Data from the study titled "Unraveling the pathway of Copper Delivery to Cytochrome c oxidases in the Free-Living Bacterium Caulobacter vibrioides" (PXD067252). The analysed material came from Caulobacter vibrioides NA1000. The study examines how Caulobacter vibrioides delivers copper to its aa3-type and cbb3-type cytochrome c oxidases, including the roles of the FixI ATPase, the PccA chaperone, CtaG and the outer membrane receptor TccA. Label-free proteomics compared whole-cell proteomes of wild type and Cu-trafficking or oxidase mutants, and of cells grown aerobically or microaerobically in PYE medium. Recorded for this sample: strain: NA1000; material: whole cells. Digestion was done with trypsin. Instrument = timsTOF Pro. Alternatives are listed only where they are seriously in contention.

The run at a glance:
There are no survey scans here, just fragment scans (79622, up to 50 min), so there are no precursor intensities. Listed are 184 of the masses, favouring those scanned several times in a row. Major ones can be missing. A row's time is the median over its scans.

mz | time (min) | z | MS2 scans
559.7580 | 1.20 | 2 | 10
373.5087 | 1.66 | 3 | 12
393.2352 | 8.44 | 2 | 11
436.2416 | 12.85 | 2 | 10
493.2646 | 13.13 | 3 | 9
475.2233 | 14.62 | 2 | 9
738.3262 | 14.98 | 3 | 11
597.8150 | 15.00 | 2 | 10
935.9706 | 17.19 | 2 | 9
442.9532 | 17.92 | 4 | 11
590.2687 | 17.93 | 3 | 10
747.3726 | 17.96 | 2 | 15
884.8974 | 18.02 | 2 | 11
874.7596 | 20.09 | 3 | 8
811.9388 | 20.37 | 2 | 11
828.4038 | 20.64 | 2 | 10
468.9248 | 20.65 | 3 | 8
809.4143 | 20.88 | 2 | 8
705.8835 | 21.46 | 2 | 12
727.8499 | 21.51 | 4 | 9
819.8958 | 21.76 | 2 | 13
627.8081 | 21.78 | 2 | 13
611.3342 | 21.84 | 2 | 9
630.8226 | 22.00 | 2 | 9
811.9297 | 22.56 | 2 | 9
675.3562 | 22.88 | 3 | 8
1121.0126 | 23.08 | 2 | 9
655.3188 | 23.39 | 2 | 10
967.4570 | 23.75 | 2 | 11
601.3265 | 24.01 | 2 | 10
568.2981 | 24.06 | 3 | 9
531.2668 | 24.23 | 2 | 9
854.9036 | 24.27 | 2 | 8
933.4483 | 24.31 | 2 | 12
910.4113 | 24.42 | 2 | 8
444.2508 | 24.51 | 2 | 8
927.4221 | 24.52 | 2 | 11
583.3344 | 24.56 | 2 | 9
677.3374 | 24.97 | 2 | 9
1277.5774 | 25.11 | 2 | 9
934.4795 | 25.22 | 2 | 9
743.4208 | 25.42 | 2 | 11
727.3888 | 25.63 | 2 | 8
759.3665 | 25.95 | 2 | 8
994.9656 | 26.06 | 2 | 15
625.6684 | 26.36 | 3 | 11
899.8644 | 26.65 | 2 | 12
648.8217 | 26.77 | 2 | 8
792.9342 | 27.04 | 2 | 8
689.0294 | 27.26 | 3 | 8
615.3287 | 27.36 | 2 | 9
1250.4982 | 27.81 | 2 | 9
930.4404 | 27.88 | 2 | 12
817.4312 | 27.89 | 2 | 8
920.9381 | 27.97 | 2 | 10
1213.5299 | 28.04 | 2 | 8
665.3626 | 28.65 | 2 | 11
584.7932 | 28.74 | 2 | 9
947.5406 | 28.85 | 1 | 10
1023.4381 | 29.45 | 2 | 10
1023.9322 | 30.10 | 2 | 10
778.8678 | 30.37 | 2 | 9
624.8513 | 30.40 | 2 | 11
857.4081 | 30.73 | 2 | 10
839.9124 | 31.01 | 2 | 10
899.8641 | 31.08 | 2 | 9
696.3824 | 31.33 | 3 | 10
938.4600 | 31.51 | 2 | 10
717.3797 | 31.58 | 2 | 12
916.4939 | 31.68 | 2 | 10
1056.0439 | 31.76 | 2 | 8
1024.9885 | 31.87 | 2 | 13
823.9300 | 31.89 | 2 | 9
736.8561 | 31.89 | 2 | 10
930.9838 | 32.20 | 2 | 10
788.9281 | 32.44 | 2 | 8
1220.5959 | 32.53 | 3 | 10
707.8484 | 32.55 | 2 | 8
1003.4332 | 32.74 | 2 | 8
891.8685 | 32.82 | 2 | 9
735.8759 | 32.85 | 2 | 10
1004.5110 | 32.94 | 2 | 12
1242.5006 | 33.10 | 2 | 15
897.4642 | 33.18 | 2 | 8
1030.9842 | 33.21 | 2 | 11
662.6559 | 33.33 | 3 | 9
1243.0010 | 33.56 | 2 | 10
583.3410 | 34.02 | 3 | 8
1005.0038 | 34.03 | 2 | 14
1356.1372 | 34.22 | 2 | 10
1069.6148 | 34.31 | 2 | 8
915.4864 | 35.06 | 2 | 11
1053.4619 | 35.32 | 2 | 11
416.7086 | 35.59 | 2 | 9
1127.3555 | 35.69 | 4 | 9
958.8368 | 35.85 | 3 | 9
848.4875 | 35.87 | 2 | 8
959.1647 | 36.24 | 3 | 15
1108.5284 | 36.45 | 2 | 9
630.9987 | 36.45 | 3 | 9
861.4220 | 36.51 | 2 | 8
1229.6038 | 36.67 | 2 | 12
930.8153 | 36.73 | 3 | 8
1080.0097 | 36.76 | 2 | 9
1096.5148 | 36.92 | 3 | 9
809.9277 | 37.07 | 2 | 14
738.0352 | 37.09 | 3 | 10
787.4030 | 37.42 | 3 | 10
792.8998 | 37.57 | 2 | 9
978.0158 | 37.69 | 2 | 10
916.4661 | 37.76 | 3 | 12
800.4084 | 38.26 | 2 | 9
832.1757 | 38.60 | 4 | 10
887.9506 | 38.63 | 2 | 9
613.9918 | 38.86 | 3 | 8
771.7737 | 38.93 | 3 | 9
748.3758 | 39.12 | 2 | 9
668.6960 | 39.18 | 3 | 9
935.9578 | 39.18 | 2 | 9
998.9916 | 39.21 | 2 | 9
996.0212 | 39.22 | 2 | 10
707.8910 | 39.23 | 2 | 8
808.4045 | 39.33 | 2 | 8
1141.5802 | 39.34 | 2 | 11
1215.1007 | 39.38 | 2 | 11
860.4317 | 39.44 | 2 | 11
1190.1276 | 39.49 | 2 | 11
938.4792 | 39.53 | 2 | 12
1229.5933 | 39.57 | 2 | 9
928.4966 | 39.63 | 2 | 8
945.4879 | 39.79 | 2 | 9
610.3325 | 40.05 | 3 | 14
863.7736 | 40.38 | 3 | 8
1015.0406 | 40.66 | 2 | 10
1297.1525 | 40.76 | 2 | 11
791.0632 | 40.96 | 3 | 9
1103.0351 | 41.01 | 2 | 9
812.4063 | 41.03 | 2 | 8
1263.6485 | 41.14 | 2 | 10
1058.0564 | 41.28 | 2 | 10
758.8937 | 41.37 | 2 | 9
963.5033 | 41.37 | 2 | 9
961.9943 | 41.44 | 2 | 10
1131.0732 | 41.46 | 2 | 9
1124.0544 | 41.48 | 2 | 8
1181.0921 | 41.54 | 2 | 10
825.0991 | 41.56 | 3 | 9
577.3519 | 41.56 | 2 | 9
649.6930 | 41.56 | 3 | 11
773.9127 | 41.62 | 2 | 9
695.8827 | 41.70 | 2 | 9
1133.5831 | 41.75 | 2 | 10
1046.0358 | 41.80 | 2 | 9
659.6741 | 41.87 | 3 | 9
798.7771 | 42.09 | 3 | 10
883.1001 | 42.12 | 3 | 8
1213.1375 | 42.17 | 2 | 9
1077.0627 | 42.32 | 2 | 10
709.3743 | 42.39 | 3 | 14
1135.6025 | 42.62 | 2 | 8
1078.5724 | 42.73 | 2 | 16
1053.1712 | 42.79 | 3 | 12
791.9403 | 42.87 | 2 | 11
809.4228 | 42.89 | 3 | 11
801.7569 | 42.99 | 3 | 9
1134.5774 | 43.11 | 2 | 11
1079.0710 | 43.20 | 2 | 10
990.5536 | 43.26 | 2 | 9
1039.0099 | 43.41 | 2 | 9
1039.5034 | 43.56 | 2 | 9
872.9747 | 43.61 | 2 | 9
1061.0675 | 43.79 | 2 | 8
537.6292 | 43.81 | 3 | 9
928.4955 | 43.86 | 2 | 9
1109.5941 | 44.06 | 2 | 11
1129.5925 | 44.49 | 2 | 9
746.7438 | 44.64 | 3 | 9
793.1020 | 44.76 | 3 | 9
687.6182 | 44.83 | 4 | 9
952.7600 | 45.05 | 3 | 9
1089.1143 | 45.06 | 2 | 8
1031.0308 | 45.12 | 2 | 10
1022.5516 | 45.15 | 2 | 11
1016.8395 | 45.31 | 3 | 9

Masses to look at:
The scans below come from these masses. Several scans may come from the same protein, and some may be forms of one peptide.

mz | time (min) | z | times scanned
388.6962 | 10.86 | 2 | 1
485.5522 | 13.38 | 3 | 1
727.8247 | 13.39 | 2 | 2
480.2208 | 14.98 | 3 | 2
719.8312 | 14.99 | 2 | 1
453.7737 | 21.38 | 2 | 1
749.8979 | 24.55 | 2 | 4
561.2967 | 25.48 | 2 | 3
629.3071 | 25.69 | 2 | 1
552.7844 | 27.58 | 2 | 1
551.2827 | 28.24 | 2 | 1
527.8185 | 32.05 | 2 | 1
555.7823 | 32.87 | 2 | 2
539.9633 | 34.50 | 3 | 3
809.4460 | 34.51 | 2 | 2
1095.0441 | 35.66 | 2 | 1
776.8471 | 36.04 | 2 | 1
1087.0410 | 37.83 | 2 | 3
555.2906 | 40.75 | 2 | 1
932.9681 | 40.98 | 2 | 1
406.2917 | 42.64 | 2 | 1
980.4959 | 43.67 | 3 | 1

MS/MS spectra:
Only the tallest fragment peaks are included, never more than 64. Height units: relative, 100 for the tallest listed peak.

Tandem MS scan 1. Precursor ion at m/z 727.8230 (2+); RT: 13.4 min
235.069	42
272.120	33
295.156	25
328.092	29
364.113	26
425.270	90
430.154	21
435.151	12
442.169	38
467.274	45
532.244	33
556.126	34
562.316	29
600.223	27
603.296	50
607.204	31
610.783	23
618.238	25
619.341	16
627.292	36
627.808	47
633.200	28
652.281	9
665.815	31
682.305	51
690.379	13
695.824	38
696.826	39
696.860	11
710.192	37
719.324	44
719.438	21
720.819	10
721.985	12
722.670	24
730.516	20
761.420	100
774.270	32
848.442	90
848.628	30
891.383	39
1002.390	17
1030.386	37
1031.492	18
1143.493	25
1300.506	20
Leading candidate: M(ox)SEQDSAAGHLHR - 0.99
Labelled peaks: y2-NH3 (295.156) | b3 (364.113) | y3 (425.270) | y4 (562.316) | b5 (607.204) | y11^2 (610.783) | y5 (619.341) | y6 (690.379) | precursor-CH4SO^2 (695.824) | precursor-NH3^2 (719.324) | y7 (761.420) | y8 (848.442) | a10 (1002.390) | b10 (1030.386) | b11 (1143.493)

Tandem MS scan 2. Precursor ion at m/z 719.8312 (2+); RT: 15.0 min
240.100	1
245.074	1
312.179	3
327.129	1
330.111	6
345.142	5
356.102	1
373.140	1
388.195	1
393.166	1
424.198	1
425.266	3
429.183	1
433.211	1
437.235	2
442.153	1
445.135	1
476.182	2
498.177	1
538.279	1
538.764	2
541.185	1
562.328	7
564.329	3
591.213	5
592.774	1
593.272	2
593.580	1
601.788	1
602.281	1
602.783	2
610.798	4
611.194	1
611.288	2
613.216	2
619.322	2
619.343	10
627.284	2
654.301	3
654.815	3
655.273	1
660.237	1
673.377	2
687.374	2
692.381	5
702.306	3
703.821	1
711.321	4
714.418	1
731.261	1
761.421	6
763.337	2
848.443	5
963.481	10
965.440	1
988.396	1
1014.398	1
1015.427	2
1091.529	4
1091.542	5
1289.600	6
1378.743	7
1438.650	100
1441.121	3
Relative to scan 1, this peptide measures about 15.98 Da lighter. The peaks in common include that scan's y3, y4, y5, y7, y8 and y11^2. Shifted by that mass: scan 1's b5 to 591.213, b10 to 1014.398.
Leading candidate: MSEQDSAAGHLHR - 0.99
Labelled peaks: y2 (312.179) | int SEQ-H2O (327.129) | b3-H2O (330.111) | int SEQ (345.142) | int EQD (373.140) | y3 (425.266) | b4 (476.182) | y4 (562.328) | b5 (591.213) | y11-H2O^2 (601.788) | y11-NH3^2 (602.281) | y11^2 (610.798) | y5 (619.343) | y12^2 (654.301) | b6-H2O (660.237) | precursor-NH3^2 (711.321) | b7-H2O (731.261) | y7 (761.421) | y8 (848.443) | y9 (963.481) | b10 (1014.398) | y10 (1091.529) | y12-H2O (1289.600) | precursor (1438.650)

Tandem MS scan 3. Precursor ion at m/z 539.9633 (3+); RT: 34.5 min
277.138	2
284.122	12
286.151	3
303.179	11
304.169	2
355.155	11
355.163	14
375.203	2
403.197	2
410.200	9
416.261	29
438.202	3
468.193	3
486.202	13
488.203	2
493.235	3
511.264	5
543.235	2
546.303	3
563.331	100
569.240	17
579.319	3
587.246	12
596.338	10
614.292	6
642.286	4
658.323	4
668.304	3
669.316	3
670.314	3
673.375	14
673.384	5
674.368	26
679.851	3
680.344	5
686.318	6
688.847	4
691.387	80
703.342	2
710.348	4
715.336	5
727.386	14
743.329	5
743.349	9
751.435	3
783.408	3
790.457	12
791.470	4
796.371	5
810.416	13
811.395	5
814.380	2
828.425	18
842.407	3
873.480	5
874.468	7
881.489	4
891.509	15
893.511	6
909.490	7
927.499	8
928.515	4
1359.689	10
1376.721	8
Leading candidate: LKPGEAMTVQFIQR - 0.99
Labelled peaks: int PGE (284.122) | y2-NH3 (286.151) | y2 (303.179) | int PGEA (355.163) | int VQF (375.203) | y3 (416.261) | int PGEAM (486.202) | y4-NH3 (546.303) | y4 (563.331) | b6-NH3 (579.319) | int PGEAMT (587.246) | b6 (596.338) | y5-NH3 (674.368) | y12-H2O^2 (679.851) | y12-NH3^2 (680.344) | y12^2 (688.847) | y5 (691.387) | b7-NH3 (710.348) | b7 (727.386) | y6 (790.457) | b8-H2O (810.416) | b8-NH3 (811.395) | b8 (828.425) | y7-H2O (873.480) | y7-NH3 (874.468) | y7 (891.509) | b9-H2O (909.490) | b9 (927.499) | y12-NH3 (1359.689) | y12 (1376.721)

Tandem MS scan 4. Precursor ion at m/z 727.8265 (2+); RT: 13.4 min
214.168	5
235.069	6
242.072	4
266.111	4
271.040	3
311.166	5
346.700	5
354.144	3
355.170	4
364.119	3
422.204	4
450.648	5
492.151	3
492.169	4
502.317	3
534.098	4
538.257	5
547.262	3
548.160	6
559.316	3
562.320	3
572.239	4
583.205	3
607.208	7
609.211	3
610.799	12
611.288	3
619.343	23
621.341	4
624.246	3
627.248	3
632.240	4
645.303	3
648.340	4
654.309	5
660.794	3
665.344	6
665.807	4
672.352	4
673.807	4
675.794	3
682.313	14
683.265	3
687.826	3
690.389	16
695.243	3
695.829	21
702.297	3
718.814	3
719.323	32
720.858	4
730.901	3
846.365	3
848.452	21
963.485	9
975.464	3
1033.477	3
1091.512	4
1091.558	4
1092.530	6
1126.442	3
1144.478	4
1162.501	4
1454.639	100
The same precursor as scan 1 and at about the same time. Recurring here: that scan's b3, b5, y4, y5, y6 and y8.
Leading candidate: M(ox)SEQDSAAGHLHR - 0.99
Labelled peaks: b3 (364.119) | b4 (492.169) | y4 (562.320) | b11^2 (572.239) | b5 (607.208) | y11^2 (610.799) | y5 (619.343) | y12-H2O^2 (645.303) | y12^2 (654.309) | y6 (690.389) | precursor-CH4SO^2 (695.829) | precursor-H2O^2 (718.814) | precursor-NH3^2 (719.323) | y8 (848.452) | y9 (963.485) | y10 (1091.512) | b11-NH3 (1126.442) | precursor (1454.639)

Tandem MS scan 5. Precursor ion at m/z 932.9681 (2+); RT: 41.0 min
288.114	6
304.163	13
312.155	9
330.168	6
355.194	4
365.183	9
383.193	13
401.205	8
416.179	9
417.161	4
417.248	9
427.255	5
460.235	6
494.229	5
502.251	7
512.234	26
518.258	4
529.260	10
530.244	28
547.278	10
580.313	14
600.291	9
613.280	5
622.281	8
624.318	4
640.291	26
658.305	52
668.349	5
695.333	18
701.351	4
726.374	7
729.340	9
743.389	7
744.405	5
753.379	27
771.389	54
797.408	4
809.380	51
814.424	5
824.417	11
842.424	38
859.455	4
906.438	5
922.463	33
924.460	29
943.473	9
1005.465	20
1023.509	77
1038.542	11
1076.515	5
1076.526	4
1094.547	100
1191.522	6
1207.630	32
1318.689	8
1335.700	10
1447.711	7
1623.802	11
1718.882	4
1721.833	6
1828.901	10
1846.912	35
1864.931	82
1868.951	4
Leading candidate: ELSAEQIATLNDYLER - 0.99
Labelled peaks: y2 (304.163) | b3-H2O (312.155) | b3 (330.168) | b4-H2O (383.193) | b4 (401.205) | int SAEQ (416.179) | y3 (417.248) | a5 (502.251) | b5-H2O (512.234) | b5 (530.244) | y4 (580.313) | b6-H2O (640.291) | b6 (658.305) | y11^2 (668.349) | y5 (695.333) | a7 (743.389) | b7-H2O (753.379) | b7 (771.389) | y6 (809.380) | b8-H2O (824.417) | b8 (842.424) | y15-H2O^2 (859.455) | y7 (922.463) | precursor-NH3^2 (924.460) | b9 (943.473) | y8 (1023.509) | b10-H2O (1038.542) | y9-H2O (1076.526) | y9 (1094.547) | y10 (1207.630) | y11 (1335.700) | y12-NH3 (1447.711) | y15-NH3 (1718.882) | precursor (1864.931)

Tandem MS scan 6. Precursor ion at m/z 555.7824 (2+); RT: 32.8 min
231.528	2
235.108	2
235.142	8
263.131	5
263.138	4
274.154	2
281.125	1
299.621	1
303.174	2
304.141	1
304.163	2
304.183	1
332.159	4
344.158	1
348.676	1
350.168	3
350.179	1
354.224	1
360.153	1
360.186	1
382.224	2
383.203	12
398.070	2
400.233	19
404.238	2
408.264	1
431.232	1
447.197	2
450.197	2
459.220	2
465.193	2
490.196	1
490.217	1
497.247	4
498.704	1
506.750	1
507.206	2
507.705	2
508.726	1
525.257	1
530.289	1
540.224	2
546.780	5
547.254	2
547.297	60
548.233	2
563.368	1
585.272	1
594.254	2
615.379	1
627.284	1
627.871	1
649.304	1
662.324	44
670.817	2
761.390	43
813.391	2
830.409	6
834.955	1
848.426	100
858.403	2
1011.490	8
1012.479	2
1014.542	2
Leading candidate: VYSVDFPGAR - 0.99
Labelled peaks: a2 (235.142) | b2 (263.138) | y5^2 (274.154) | y3 (303.174) | b3-H2O (332.159) | b3 (350.168) | int DFP (360.153) | y4-NH3 (383.203) | y4 (400.233) | b4-H2O (431.232) | int VDFP (459.220) | y9-H2O^2 (497.247) | precursor-H2O^2 (546.780) | y5 (547.297) | y6 (662.324) | y7 (761.390) | y8-H2O (830.409) | y8 (848.426) | y9 (1011.490)

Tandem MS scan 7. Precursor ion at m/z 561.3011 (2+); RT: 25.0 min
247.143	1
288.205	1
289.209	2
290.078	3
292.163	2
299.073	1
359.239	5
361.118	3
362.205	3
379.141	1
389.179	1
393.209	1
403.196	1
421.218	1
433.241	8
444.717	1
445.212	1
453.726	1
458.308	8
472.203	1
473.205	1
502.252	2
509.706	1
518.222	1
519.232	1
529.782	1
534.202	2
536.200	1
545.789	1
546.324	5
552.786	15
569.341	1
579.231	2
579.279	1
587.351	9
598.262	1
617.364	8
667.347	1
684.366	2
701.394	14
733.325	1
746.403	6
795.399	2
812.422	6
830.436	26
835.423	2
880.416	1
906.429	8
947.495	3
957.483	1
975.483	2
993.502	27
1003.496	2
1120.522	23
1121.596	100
Leading candidate: unknown

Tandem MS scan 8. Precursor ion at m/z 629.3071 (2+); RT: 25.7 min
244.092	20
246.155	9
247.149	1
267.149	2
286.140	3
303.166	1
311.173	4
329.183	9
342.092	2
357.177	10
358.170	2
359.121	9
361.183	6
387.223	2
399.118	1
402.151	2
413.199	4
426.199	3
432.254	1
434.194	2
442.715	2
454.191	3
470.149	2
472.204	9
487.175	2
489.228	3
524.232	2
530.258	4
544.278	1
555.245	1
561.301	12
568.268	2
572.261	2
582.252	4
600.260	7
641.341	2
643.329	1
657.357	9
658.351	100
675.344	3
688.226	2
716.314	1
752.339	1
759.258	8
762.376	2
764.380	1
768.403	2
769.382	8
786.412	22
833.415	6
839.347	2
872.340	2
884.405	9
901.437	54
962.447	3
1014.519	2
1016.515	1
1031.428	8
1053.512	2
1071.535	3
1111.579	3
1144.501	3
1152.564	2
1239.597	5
Leading candidate: DAGIDQPSIDAR - 0.99
Labelled peaks: b3 (244.092) | y2 (246.155) | int GID (286.140) | a4 (329.183) | b4 (357.177) | y3 (361.183) | int PSID (413.199) | y8-NH3^2 (442.715) | b5-H2O (454.191) | b5 (472.204) | y5-NH3 (544.278) | y5 (561.301) | b6-H2O (582.252) | b6 (600.260) | y6 (658.351) | y7-H2O (768.403) | y7-NH3 (769.382) | y7 (786.412) | y8-NH3 (884.405) | y8 (901.437) | y9 (1014.519) | y10 (1071.535)

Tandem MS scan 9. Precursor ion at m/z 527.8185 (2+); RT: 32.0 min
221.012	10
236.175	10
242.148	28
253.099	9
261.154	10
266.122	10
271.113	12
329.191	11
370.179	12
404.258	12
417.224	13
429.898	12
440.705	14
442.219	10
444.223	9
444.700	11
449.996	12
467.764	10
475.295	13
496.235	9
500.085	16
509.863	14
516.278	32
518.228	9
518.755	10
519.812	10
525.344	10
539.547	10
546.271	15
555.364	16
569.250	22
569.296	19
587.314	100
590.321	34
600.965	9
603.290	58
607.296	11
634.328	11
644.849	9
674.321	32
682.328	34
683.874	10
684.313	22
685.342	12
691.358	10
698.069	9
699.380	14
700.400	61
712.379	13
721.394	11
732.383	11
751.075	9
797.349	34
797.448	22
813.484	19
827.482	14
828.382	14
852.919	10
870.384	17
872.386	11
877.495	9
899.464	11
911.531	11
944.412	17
Leading candidate: GALLIAPTGGGK - 0.90
Labelled peaks: b3 (242.148) | y3 (261.154) | y6 (516.278) | y7-H2O (569.296) | y7 (587.314) | y8 (700.400) | y9 (813.484)

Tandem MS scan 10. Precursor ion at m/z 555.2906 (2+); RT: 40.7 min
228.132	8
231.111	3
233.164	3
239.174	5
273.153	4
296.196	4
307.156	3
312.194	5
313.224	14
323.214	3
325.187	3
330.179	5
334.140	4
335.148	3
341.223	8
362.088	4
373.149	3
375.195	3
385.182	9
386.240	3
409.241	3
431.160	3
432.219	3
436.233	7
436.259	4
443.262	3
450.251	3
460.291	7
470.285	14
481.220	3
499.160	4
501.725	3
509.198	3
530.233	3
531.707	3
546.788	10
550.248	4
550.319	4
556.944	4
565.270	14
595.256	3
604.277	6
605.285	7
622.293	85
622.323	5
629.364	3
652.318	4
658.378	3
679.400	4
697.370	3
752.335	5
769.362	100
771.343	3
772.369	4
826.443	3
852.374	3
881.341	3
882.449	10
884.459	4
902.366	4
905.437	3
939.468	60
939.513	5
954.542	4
Leading candidate: GLGLFGEFNR - 0.99
Labelled peaks: b3 (228.132) | a4 (313.224) | b4-H2O (323.214) | int FGE (334.140) | b4 (341.223) | y6^2 (385.182) | y3 (436.233) | b5-H2O (470.285) | y4 (565.270) | y5-H2O (604.277) | y5 (622.293) | y6-NH3 (752.335) | y6 (769.362) | y7 (882.449) | y8 (939.468)

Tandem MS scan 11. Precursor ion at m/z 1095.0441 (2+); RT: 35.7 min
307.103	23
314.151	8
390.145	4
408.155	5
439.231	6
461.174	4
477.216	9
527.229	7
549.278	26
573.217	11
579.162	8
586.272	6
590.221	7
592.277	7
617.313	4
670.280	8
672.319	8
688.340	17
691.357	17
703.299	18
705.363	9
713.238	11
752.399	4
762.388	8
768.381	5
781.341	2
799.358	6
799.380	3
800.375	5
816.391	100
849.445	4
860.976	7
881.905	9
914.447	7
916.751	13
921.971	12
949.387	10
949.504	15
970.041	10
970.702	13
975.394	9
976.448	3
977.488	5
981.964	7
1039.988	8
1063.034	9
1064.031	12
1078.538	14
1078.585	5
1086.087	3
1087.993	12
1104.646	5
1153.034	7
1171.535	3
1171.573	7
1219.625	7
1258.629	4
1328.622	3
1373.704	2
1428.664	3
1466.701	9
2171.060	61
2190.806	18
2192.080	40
Leading candidate: IIAEM(ox)NQPGSGVDVAAATAAMR - 0.90
Labelled peaks: int M(ox)NQ (390.145) | y5 (549.278) | b6 (688.340) | y7 (691.357) | b7-CH4SO (752.399) | y8 (762.388) | b7-NH3 (799.358) | y17-H2O^2 (799.380) | b7 (816.391) | b8-CH4SO (849.445) | y18^2 (881.905) | y20^2 (981.964) | y13 (1219.625) | y14-H2O (1258.629) | b13 (1328.622) | y15 (1373.704)

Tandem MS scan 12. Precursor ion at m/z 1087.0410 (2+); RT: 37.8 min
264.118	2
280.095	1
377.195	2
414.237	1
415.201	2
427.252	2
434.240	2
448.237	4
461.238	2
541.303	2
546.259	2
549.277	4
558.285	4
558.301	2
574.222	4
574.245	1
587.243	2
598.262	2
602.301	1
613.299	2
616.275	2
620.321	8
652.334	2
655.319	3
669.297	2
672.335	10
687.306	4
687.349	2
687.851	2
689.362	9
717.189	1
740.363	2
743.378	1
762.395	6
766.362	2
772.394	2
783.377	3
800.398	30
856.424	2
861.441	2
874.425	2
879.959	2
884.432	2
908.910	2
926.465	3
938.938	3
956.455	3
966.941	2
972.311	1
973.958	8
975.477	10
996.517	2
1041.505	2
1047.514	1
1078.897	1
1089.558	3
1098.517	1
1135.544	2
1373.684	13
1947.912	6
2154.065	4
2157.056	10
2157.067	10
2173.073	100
Compared with scan 11, the neutral mass is about 16.01 Da lighter. Shared peaks include scan 11's y5, y8 and y15. Moved by the same mass, divided by the ion's charge: that scan's b6 to 672.335, b7 to 800.398, y20^2 to 973.958.
Leading candidate: IIAEMNQPGSGVDVAAATAAMR - 0.99
Labelled peaks: y3 (377.195) | b4 (427.252) | y4 (448.237) | y5 (549.277) | y12-NH3^2 (558.285) | b5 (558.301) | y6-H2O (602.301) | y6 (620.321) | b6-NH3 (655.319) | b6 (672.335) | y15^2 (687.349) | y15^2 13C (687.851) | y8 (762.395) | b7-NH3 (783.377) | b7 (800.398) | y20^2 (973.958) | b10 (1041.505) | b11 (1098.517) | y15 (1373.684) | precursor (2173.073)

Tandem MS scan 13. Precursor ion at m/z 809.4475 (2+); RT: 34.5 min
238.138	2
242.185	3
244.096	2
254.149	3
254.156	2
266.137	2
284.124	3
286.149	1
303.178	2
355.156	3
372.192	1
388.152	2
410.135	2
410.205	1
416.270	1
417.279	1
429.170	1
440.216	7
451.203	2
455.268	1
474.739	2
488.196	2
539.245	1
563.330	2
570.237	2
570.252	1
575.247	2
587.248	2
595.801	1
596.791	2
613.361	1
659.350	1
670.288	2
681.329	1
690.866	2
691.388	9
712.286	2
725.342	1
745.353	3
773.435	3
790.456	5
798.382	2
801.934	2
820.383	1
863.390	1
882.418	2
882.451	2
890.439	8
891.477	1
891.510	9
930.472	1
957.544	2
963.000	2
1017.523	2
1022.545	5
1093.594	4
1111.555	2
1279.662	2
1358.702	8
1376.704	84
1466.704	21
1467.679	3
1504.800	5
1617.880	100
The same neutral mass as scan 3, in a different charge state and at about the same time. Shared peaks include scan 3's y2, y4, y5, y6, y7 and y12.
Leading candidate: LKPGEAMTVQFIQR - 0.99
Labelled peaks: b2 (242.185) | int PGE (284.124) | y2-NH3 (286.149) | y2 (303.178) | y4 (563.330) | int PGEAMT (587.248) | y5 (691.388) | y6-NH3 (773.435) | y6 (790.456) | y7 (891.510) | y8 (1022.545) | y9 (1093.594) | y11 (1279.662) | y12-H2O (1358.702) | y12 (1376.704) | y13 (1504.800) | precursor (1617.880)

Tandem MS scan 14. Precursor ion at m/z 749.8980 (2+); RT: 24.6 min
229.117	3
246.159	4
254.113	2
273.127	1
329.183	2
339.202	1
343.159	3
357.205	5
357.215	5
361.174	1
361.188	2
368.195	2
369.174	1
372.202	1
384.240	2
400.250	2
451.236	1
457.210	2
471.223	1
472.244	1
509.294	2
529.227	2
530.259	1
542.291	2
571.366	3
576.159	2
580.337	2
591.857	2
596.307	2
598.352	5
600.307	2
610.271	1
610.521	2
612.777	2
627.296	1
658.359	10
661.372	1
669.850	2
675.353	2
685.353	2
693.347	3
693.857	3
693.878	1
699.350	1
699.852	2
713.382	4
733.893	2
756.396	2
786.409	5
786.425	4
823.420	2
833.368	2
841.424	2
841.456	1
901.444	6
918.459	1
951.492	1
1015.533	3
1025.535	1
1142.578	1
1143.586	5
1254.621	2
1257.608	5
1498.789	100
Compared with scan 8, this peptide measures about 241.18 Da heavier. Shared peaks include that scan's y2, y3, y6, y7 and y8. Moved by the same mass: scan 8's b4 to 598.352 (b6 here), b5 to 713.382 (b7 here), b6 to 841.456 (b8 here).
Leading candidate: LKDAGIDQPSIDAR - 0.99
Labelled peaks: y2 (246.159) | b3-H2O (339.202) | b3 (357.215) | y3 (361.188) | b6-H2O (580.337) | b6 (598.352) | y6 (658.359) | y13^2 (693.347) | b7 (713.382) | y7 (786.409) | b8-H2O (823.420) | b8 (841.456) | y8 (901.444) | b10 (1025.535) | y11 (1142.578) | y12 (1257.608) | precursor (1498.789)

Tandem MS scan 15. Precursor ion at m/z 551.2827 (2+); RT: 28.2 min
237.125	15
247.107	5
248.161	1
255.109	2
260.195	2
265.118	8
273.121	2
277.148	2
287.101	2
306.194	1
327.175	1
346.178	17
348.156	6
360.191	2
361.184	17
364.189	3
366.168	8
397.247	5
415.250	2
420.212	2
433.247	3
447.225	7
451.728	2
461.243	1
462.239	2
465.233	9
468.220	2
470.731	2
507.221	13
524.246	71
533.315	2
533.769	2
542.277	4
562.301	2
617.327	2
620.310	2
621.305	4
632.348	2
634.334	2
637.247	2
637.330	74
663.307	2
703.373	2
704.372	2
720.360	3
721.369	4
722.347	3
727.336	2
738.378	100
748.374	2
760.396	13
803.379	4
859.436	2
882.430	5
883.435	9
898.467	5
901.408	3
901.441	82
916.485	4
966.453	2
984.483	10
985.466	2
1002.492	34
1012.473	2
Leading candidate: VTYTLYADR - 0.99
Labelled peaks: int TY-CO (237.125) | int TY-H2O (247.107) | int TY (265.118) | y2-NH3 (273.121) | b3-H2O (346.178) | int TYT-H2O (348.156) | y3 (361.184) | b3 (364.189) | int TYT (366.168) | b4-H2O (447.225) | b4 (465.233) | y4-NH3 (507.221) | y4 (524.246) | precursor-H2O^2 (542.277) | y5 (637.330) | y6 (738.378) | y7-H2O (883.435) | y7 (901.441) | y8-H2O (984.483) | y8-NH3 (985.466) | y8 (1002.492)

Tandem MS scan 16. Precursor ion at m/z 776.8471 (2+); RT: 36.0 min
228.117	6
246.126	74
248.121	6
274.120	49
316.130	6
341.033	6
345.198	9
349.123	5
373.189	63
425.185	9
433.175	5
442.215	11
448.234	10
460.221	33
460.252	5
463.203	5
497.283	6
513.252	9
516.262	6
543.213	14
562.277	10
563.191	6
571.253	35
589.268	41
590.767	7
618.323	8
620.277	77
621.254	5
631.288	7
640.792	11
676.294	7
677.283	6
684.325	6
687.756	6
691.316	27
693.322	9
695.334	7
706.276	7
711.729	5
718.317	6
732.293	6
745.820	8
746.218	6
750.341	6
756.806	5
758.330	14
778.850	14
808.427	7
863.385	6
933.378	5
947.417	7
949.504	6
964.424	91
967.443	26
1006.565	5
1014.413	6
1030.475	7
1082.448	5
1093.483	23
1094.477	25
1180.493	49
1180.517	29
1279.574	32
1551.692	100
Leading candidate: C(cam)LVSEWSAGDC(cam)LR - 0.99
Labelled peaks: a2 (246.126) | b2 (274.120) | int EW (316.130) | a3 (345.198) | b3 (373.189) | b4-H2O (442.215) | y3 (448.234) | b4 (460.221) | b5-H2O (571.253) | b5 (589.268) | y10^2 (590.767) | y5 (620.277) | y11-H2O^2 (631.288) | y6 (691.316) | y8-NH3 (947.417) | y8 (964.424) | y9 (1093.483) | y9 13C (1094.477) | y10 (1180.493) | y11 (1279.574)

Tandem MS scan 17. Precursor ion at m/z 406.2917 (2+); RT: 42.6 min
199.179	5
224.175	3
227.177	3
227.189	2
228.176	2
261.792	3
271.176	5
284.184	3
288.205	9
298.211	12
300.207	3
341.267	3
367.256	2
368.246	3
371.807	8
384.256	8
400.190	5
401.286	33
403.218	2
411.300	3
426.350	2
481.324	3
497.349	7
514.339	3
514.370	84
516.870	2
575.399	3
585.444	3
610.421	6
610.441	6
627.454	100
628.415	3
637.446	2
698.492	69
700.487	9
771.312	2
Leading candidate: LAILLIR - 0.65 / LALLLLR - 0.35
Labelled peaks under the best match: y2-NH3 (271.176) | y2 (288.205) | b3 (298.211) | y3-NH3 (384.256) | y3 (401.286) | b4 (411.300) | y4 (514.370) | y5 (627.454) | y6 (698.492)

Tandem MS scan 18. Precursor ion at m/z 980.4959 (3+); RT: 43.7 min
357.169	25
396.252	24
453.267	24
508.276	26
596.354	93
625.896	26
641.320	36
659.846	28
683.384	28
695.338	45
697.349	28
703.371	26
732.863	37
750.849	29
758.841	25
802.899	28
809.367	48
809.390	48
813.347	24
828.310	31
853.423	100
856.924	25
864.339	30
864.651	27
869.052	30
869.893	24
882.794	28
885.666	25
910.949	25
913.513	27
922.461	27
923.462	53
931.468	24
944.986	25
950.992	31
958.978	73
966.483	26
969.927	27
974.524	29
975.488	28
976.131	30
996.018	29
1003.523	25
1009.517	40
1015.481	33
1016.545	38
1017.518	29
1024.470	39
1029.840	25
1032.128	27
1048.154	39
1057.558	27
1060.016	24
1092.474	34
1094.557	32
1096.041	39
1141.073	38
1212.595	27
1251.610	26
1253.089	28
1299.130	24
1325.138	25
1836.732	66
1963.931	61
Relative to scan 5, this peptide measures about 1074.54 Da heavier. Shared peaks include scan 5's y5, y6, y7 and y9.
Leading candidate: TEIVTDPYRELSAEQIATLNDYLER - 0.90
Labelled peaks: b6-H2O (641.320) | y11-NH3^2 (659.846) | y5 (695.338) | y12^2 (732.863) | b14^2 (802.899) | y6 (809.390) | y7 (922.461) | b16^2 (923.462) | b17^2 (958.978) | b18^2 (1009.517) | y9 (1094.557) | y19^2 (1141.073) | b22-H2O^2 (1253.089)

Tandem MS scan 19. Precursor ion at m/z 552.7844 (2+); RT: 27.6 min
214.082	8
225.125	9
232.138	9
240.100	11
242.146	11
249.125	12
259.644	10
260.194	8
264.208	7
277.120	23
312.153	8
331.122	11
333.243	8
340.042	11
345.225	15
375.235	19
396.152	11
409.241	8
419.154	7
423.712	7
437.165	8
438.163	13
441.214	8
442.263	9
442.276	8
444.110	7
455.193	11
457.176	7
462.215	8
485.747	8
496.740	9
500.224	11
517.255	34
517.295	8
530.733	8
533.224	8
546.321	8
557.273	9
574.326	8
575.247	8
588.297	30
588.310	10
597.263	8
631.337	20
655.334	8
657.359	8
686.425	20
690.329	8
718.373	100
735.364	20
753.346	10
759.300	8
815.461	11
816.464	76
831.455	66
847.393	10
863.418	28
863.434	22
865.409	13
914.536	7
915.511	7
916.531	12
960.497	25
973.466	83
Leading candidate: LQQFAPNMR - 0.90
Labelled peaks: b2-NH3 (225.125) | b2 (242.146) | y4-NH3 (500.224) | y4 (517.255) | y5 (588.297) | b5 (588.310) | y6 (735.364) | y7 (863.418)

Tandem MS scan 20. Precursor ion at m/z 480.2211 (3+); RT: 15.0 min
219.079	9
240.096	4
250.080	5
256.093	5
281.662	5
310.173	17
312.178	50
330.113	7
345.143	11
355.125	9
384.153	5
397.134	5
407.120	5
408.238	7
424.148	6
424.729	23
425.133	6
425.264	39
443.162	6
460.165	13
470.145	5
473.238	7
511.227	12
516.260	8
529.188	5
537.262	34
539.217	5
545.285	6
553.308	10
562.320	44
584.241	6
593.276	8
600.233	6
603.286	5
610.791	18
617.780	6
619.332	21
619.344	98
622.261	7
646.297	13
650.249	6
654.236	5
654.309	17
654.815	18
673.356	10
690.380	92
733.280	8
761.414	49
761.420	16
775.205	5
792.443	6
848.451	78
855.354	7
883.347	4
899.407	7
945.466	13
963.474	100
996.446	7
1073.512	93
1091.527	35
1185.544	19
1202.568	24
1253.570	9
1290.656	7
The same neutral mass as scan 2, at another charge and at about the same time. Recurring here: scan 2's y4, y5, y7, y8, y9, y10, y11^2 and y12^2.
Leading candidate: MSEQDSAAGHLHR - 0.99
Labelled peaks: b2 (219.079) | y4^2 (281.662) | y5^2 (310.173) | y2 (312.178) | b3-H2O (330.113) | y3-NH3 (408.238) | y8^2 (424.729) | y3 (425.264) | int SEQD (460.165) | y9-H2O^2 (473.238) | y10-H2O^2 (537.262) | y4-NH3 (545.285) | y4 (562.320) | y11^2 (610.791) | y5 (619.344) | y12^2 (654.309) | y12^2 13C (654.815) | y6-NH3 (673.356) | y6 (690.380) | y7 (761.414) | y8 (848.451) | y9-H2O (945.466) | y9 (963.474) | y10-H2O (1073.512) | y10 (1091.527) | y11-H2O (1202.568)

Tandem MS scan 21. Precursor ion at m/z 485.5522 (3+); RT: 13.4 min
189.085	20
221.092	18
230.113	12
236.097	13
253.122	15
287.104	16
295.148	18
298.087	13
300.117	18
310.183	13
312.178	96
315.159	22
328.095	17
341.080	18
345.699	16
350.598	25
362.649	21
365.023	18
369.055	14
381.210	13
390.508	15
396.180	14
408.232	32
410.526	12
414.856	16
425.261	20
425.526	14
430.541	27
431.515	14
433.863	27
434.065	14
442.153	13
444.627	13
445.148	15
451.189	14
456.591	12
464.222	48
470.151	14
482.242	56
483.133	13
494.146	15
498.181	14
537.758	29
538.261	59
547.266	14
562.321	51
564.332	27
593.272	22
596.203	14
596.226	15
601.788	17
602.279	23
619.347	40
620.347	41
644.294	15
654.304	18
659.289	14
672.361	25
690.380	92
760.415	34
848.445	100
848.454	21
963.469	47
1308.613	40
Same neutral mass as scan 1, in a different charge state and at about the same time. Recurring here: scan 1's y3, y4, y5, y6 and y8.
Leading candidate: M(ox)SEQDSAAGHLHR - 0.99
Labelled peaks: int SAA (230.113) | y2-NH3 (295.148) | b3-CH4SO (300.117) | y2 (312.178) | y6^2 (345.699) | y7^2 (381.210) | y3-NH3 (408.232) | y3 (425.261) | precursor-CH4SO^3 (464.222) | y9^2 (482.242) | y10-NH3^2 (537.758) | y4 (562.321) | y11-H2O^2 (601.788) | y11-NH3^2 (602.279) | y5 (619.347) | y12^2 (654.304) | y6 (690.380) | y8 (848.445) | y9 (963.469)

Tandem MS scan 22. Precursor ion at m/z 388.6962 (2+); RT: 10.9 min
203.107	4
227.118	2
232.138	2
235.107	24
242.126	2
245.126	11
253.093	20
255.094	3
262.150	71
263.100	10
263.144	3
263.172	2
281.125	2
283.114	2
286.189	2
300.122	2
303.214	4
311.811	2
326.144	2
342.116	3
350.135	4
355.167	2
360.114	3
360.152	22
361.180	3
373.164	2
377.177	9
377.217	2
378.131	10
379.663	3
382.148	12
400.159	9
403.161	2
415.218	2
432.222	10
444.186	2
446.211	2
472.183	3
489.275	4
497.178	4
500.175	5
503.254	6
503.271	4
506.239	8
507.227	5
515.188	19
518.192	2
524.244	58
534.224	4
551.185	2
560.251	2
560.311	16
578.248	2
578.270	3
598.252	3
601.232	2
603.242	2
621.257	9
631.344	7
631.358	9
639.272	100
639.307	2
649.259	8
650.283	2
Leading candidate: unassigned

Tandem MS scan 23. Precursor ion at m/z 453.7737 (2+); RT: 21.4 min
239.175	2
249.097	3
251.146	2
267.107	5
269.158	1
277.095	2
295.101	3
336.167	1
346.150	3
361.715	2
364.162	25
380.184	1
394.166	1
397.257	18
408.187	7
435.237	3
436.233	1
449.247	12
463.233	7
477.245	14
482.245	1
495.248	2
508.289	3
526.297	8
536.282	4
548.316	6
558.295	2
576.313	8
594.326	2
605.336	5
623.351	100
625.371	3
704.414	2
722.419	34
Leading candidate: AIVPEHIK - 0.99
Labelled peaks: int EH-H2O (249.097) | int EH (267.107) | int PEH-H2O (346.150) | y6^2 (361.715) | int PEH (364.162) | y3 (397.257) | int VPEH (463.233) | int PEHI (477.245) | y4-H2O (508.289) | y4 (526.297) | y5-H2O (605.336) | y5 (623.351) | y6-H2O (704.414) | y6 (722.419)

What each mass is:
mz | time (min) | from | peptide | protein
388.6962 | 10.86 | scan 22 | no label | -
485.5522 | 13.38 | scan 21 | M(ox)SEQDSAAGHLHR | Membrane spanning protein (A0A0H3C4R7)
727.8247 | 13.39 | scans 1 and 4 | M(ox)SEQDSAAGHLHR | Membrane spanning protein (A0A0H3C4R7)
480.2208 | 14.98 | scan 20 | MSEQDSAAGHLHR | Membrane spanning protein (A0A0H3C4R7)
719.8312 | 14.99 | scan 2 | MSEQDSAAGHLHR | Membrane spanning protein (A0A0H3C4R7)
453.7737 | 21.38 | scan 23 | AIVPEHIK | M61 glycyl aminopeptidase (A0A0H3CCL1)
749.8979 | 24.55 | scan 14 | LKDAGIDQPSIDAR | prmC
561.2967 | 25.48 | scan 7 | no label | -
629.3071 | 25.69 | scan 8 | DAGIDQPSIDAR | prmC
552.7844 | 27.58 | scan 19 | LQQFAPNMR | ATP-dependent helicase (A0A0H3C9U7)
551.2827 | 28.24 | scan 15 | VTYTLYADR | M61 glycyl aminopeptidase (A0A0H3CCL1)
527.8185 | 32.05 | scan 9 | GALLIAPTGGGK | ATP-dependent helicase (A0A0H3C9U7)
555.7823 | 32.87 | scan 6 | VYSVDFPGAR | Uncharacterized protein (A0A0H3CAC3)
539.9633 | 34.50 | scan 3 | LKPGEAMTVQFIQR | M61 glycyl aminopeptidase (A0A0H3CCL1)
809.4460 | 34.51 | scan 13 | LKPGEAMTVQFIQR | M61 glycyl aminopeptidase (A0A0H3CCL1)
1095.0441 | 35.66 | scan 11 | IIAEM(ox)NQPGSGVDVAAATAAMR | Conserved hypothetical membrane protein (A0A0H3C6I9)
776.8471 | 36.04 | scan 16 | C(cam)LVSEWSAGDC(cam)LR | Uncharacterized protein (A0A0H3CAC3)
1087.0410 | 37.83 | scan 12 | IIAEMNQPGSGVDVAAATAAMR | Conserved hypothetical membrane protein (A0A0H3C6I9)
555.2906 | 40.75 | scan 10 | GLGLFGEFNR | Conserved hypothetical membrane protein (A0A0H3C6I9)
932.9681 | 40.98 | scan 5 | ELSAEQIATLNDYLER | prmC
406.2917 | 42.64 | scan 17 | LAILLIR (I or L uncertain) | Conserved hypothetical membrane protein (A0A0H3C6I9)
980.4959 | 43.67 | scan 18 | TEIVTDPYRELSAEQIATLNDYLER | prmC

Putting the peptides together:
- Scans 3, 13, 15 and 23: 3 peptides of M61 glycyl aminopeptidase (CCNA_02622, A0A0H3CCL1). These scans cover residues 113-121, 236-243 and 557-570 of its 618 residues.
- Scans 5, 8, 14 and 18: 4 peptides of Release factor glutamine methyltransferase (prmC, Q9A9T7). These scans cover residues 16-29 and 41-65 of its 289 residues.
- Scans 6 and 16: 2 peptides of Uncharacterized protein (CCNA_01801, A0A0H3CAC3). These scans cover residues 39-61 of its 150 residues.
- Scans 9 and 19: 2 peptides of ATP-dependent helicase (CCNA_02121, A0A0H3C9U7). These scans cover residues 38-49 and 178-186 of its 859 residues.
- Scans 10, 11, 12 and 17: 3 peptides of Conserved hypothetical membrane protein (CCNA_00751, A0A0H3C6I9). These scans cover residues 185-206, 313-319 and 357-366 of its 413 residues.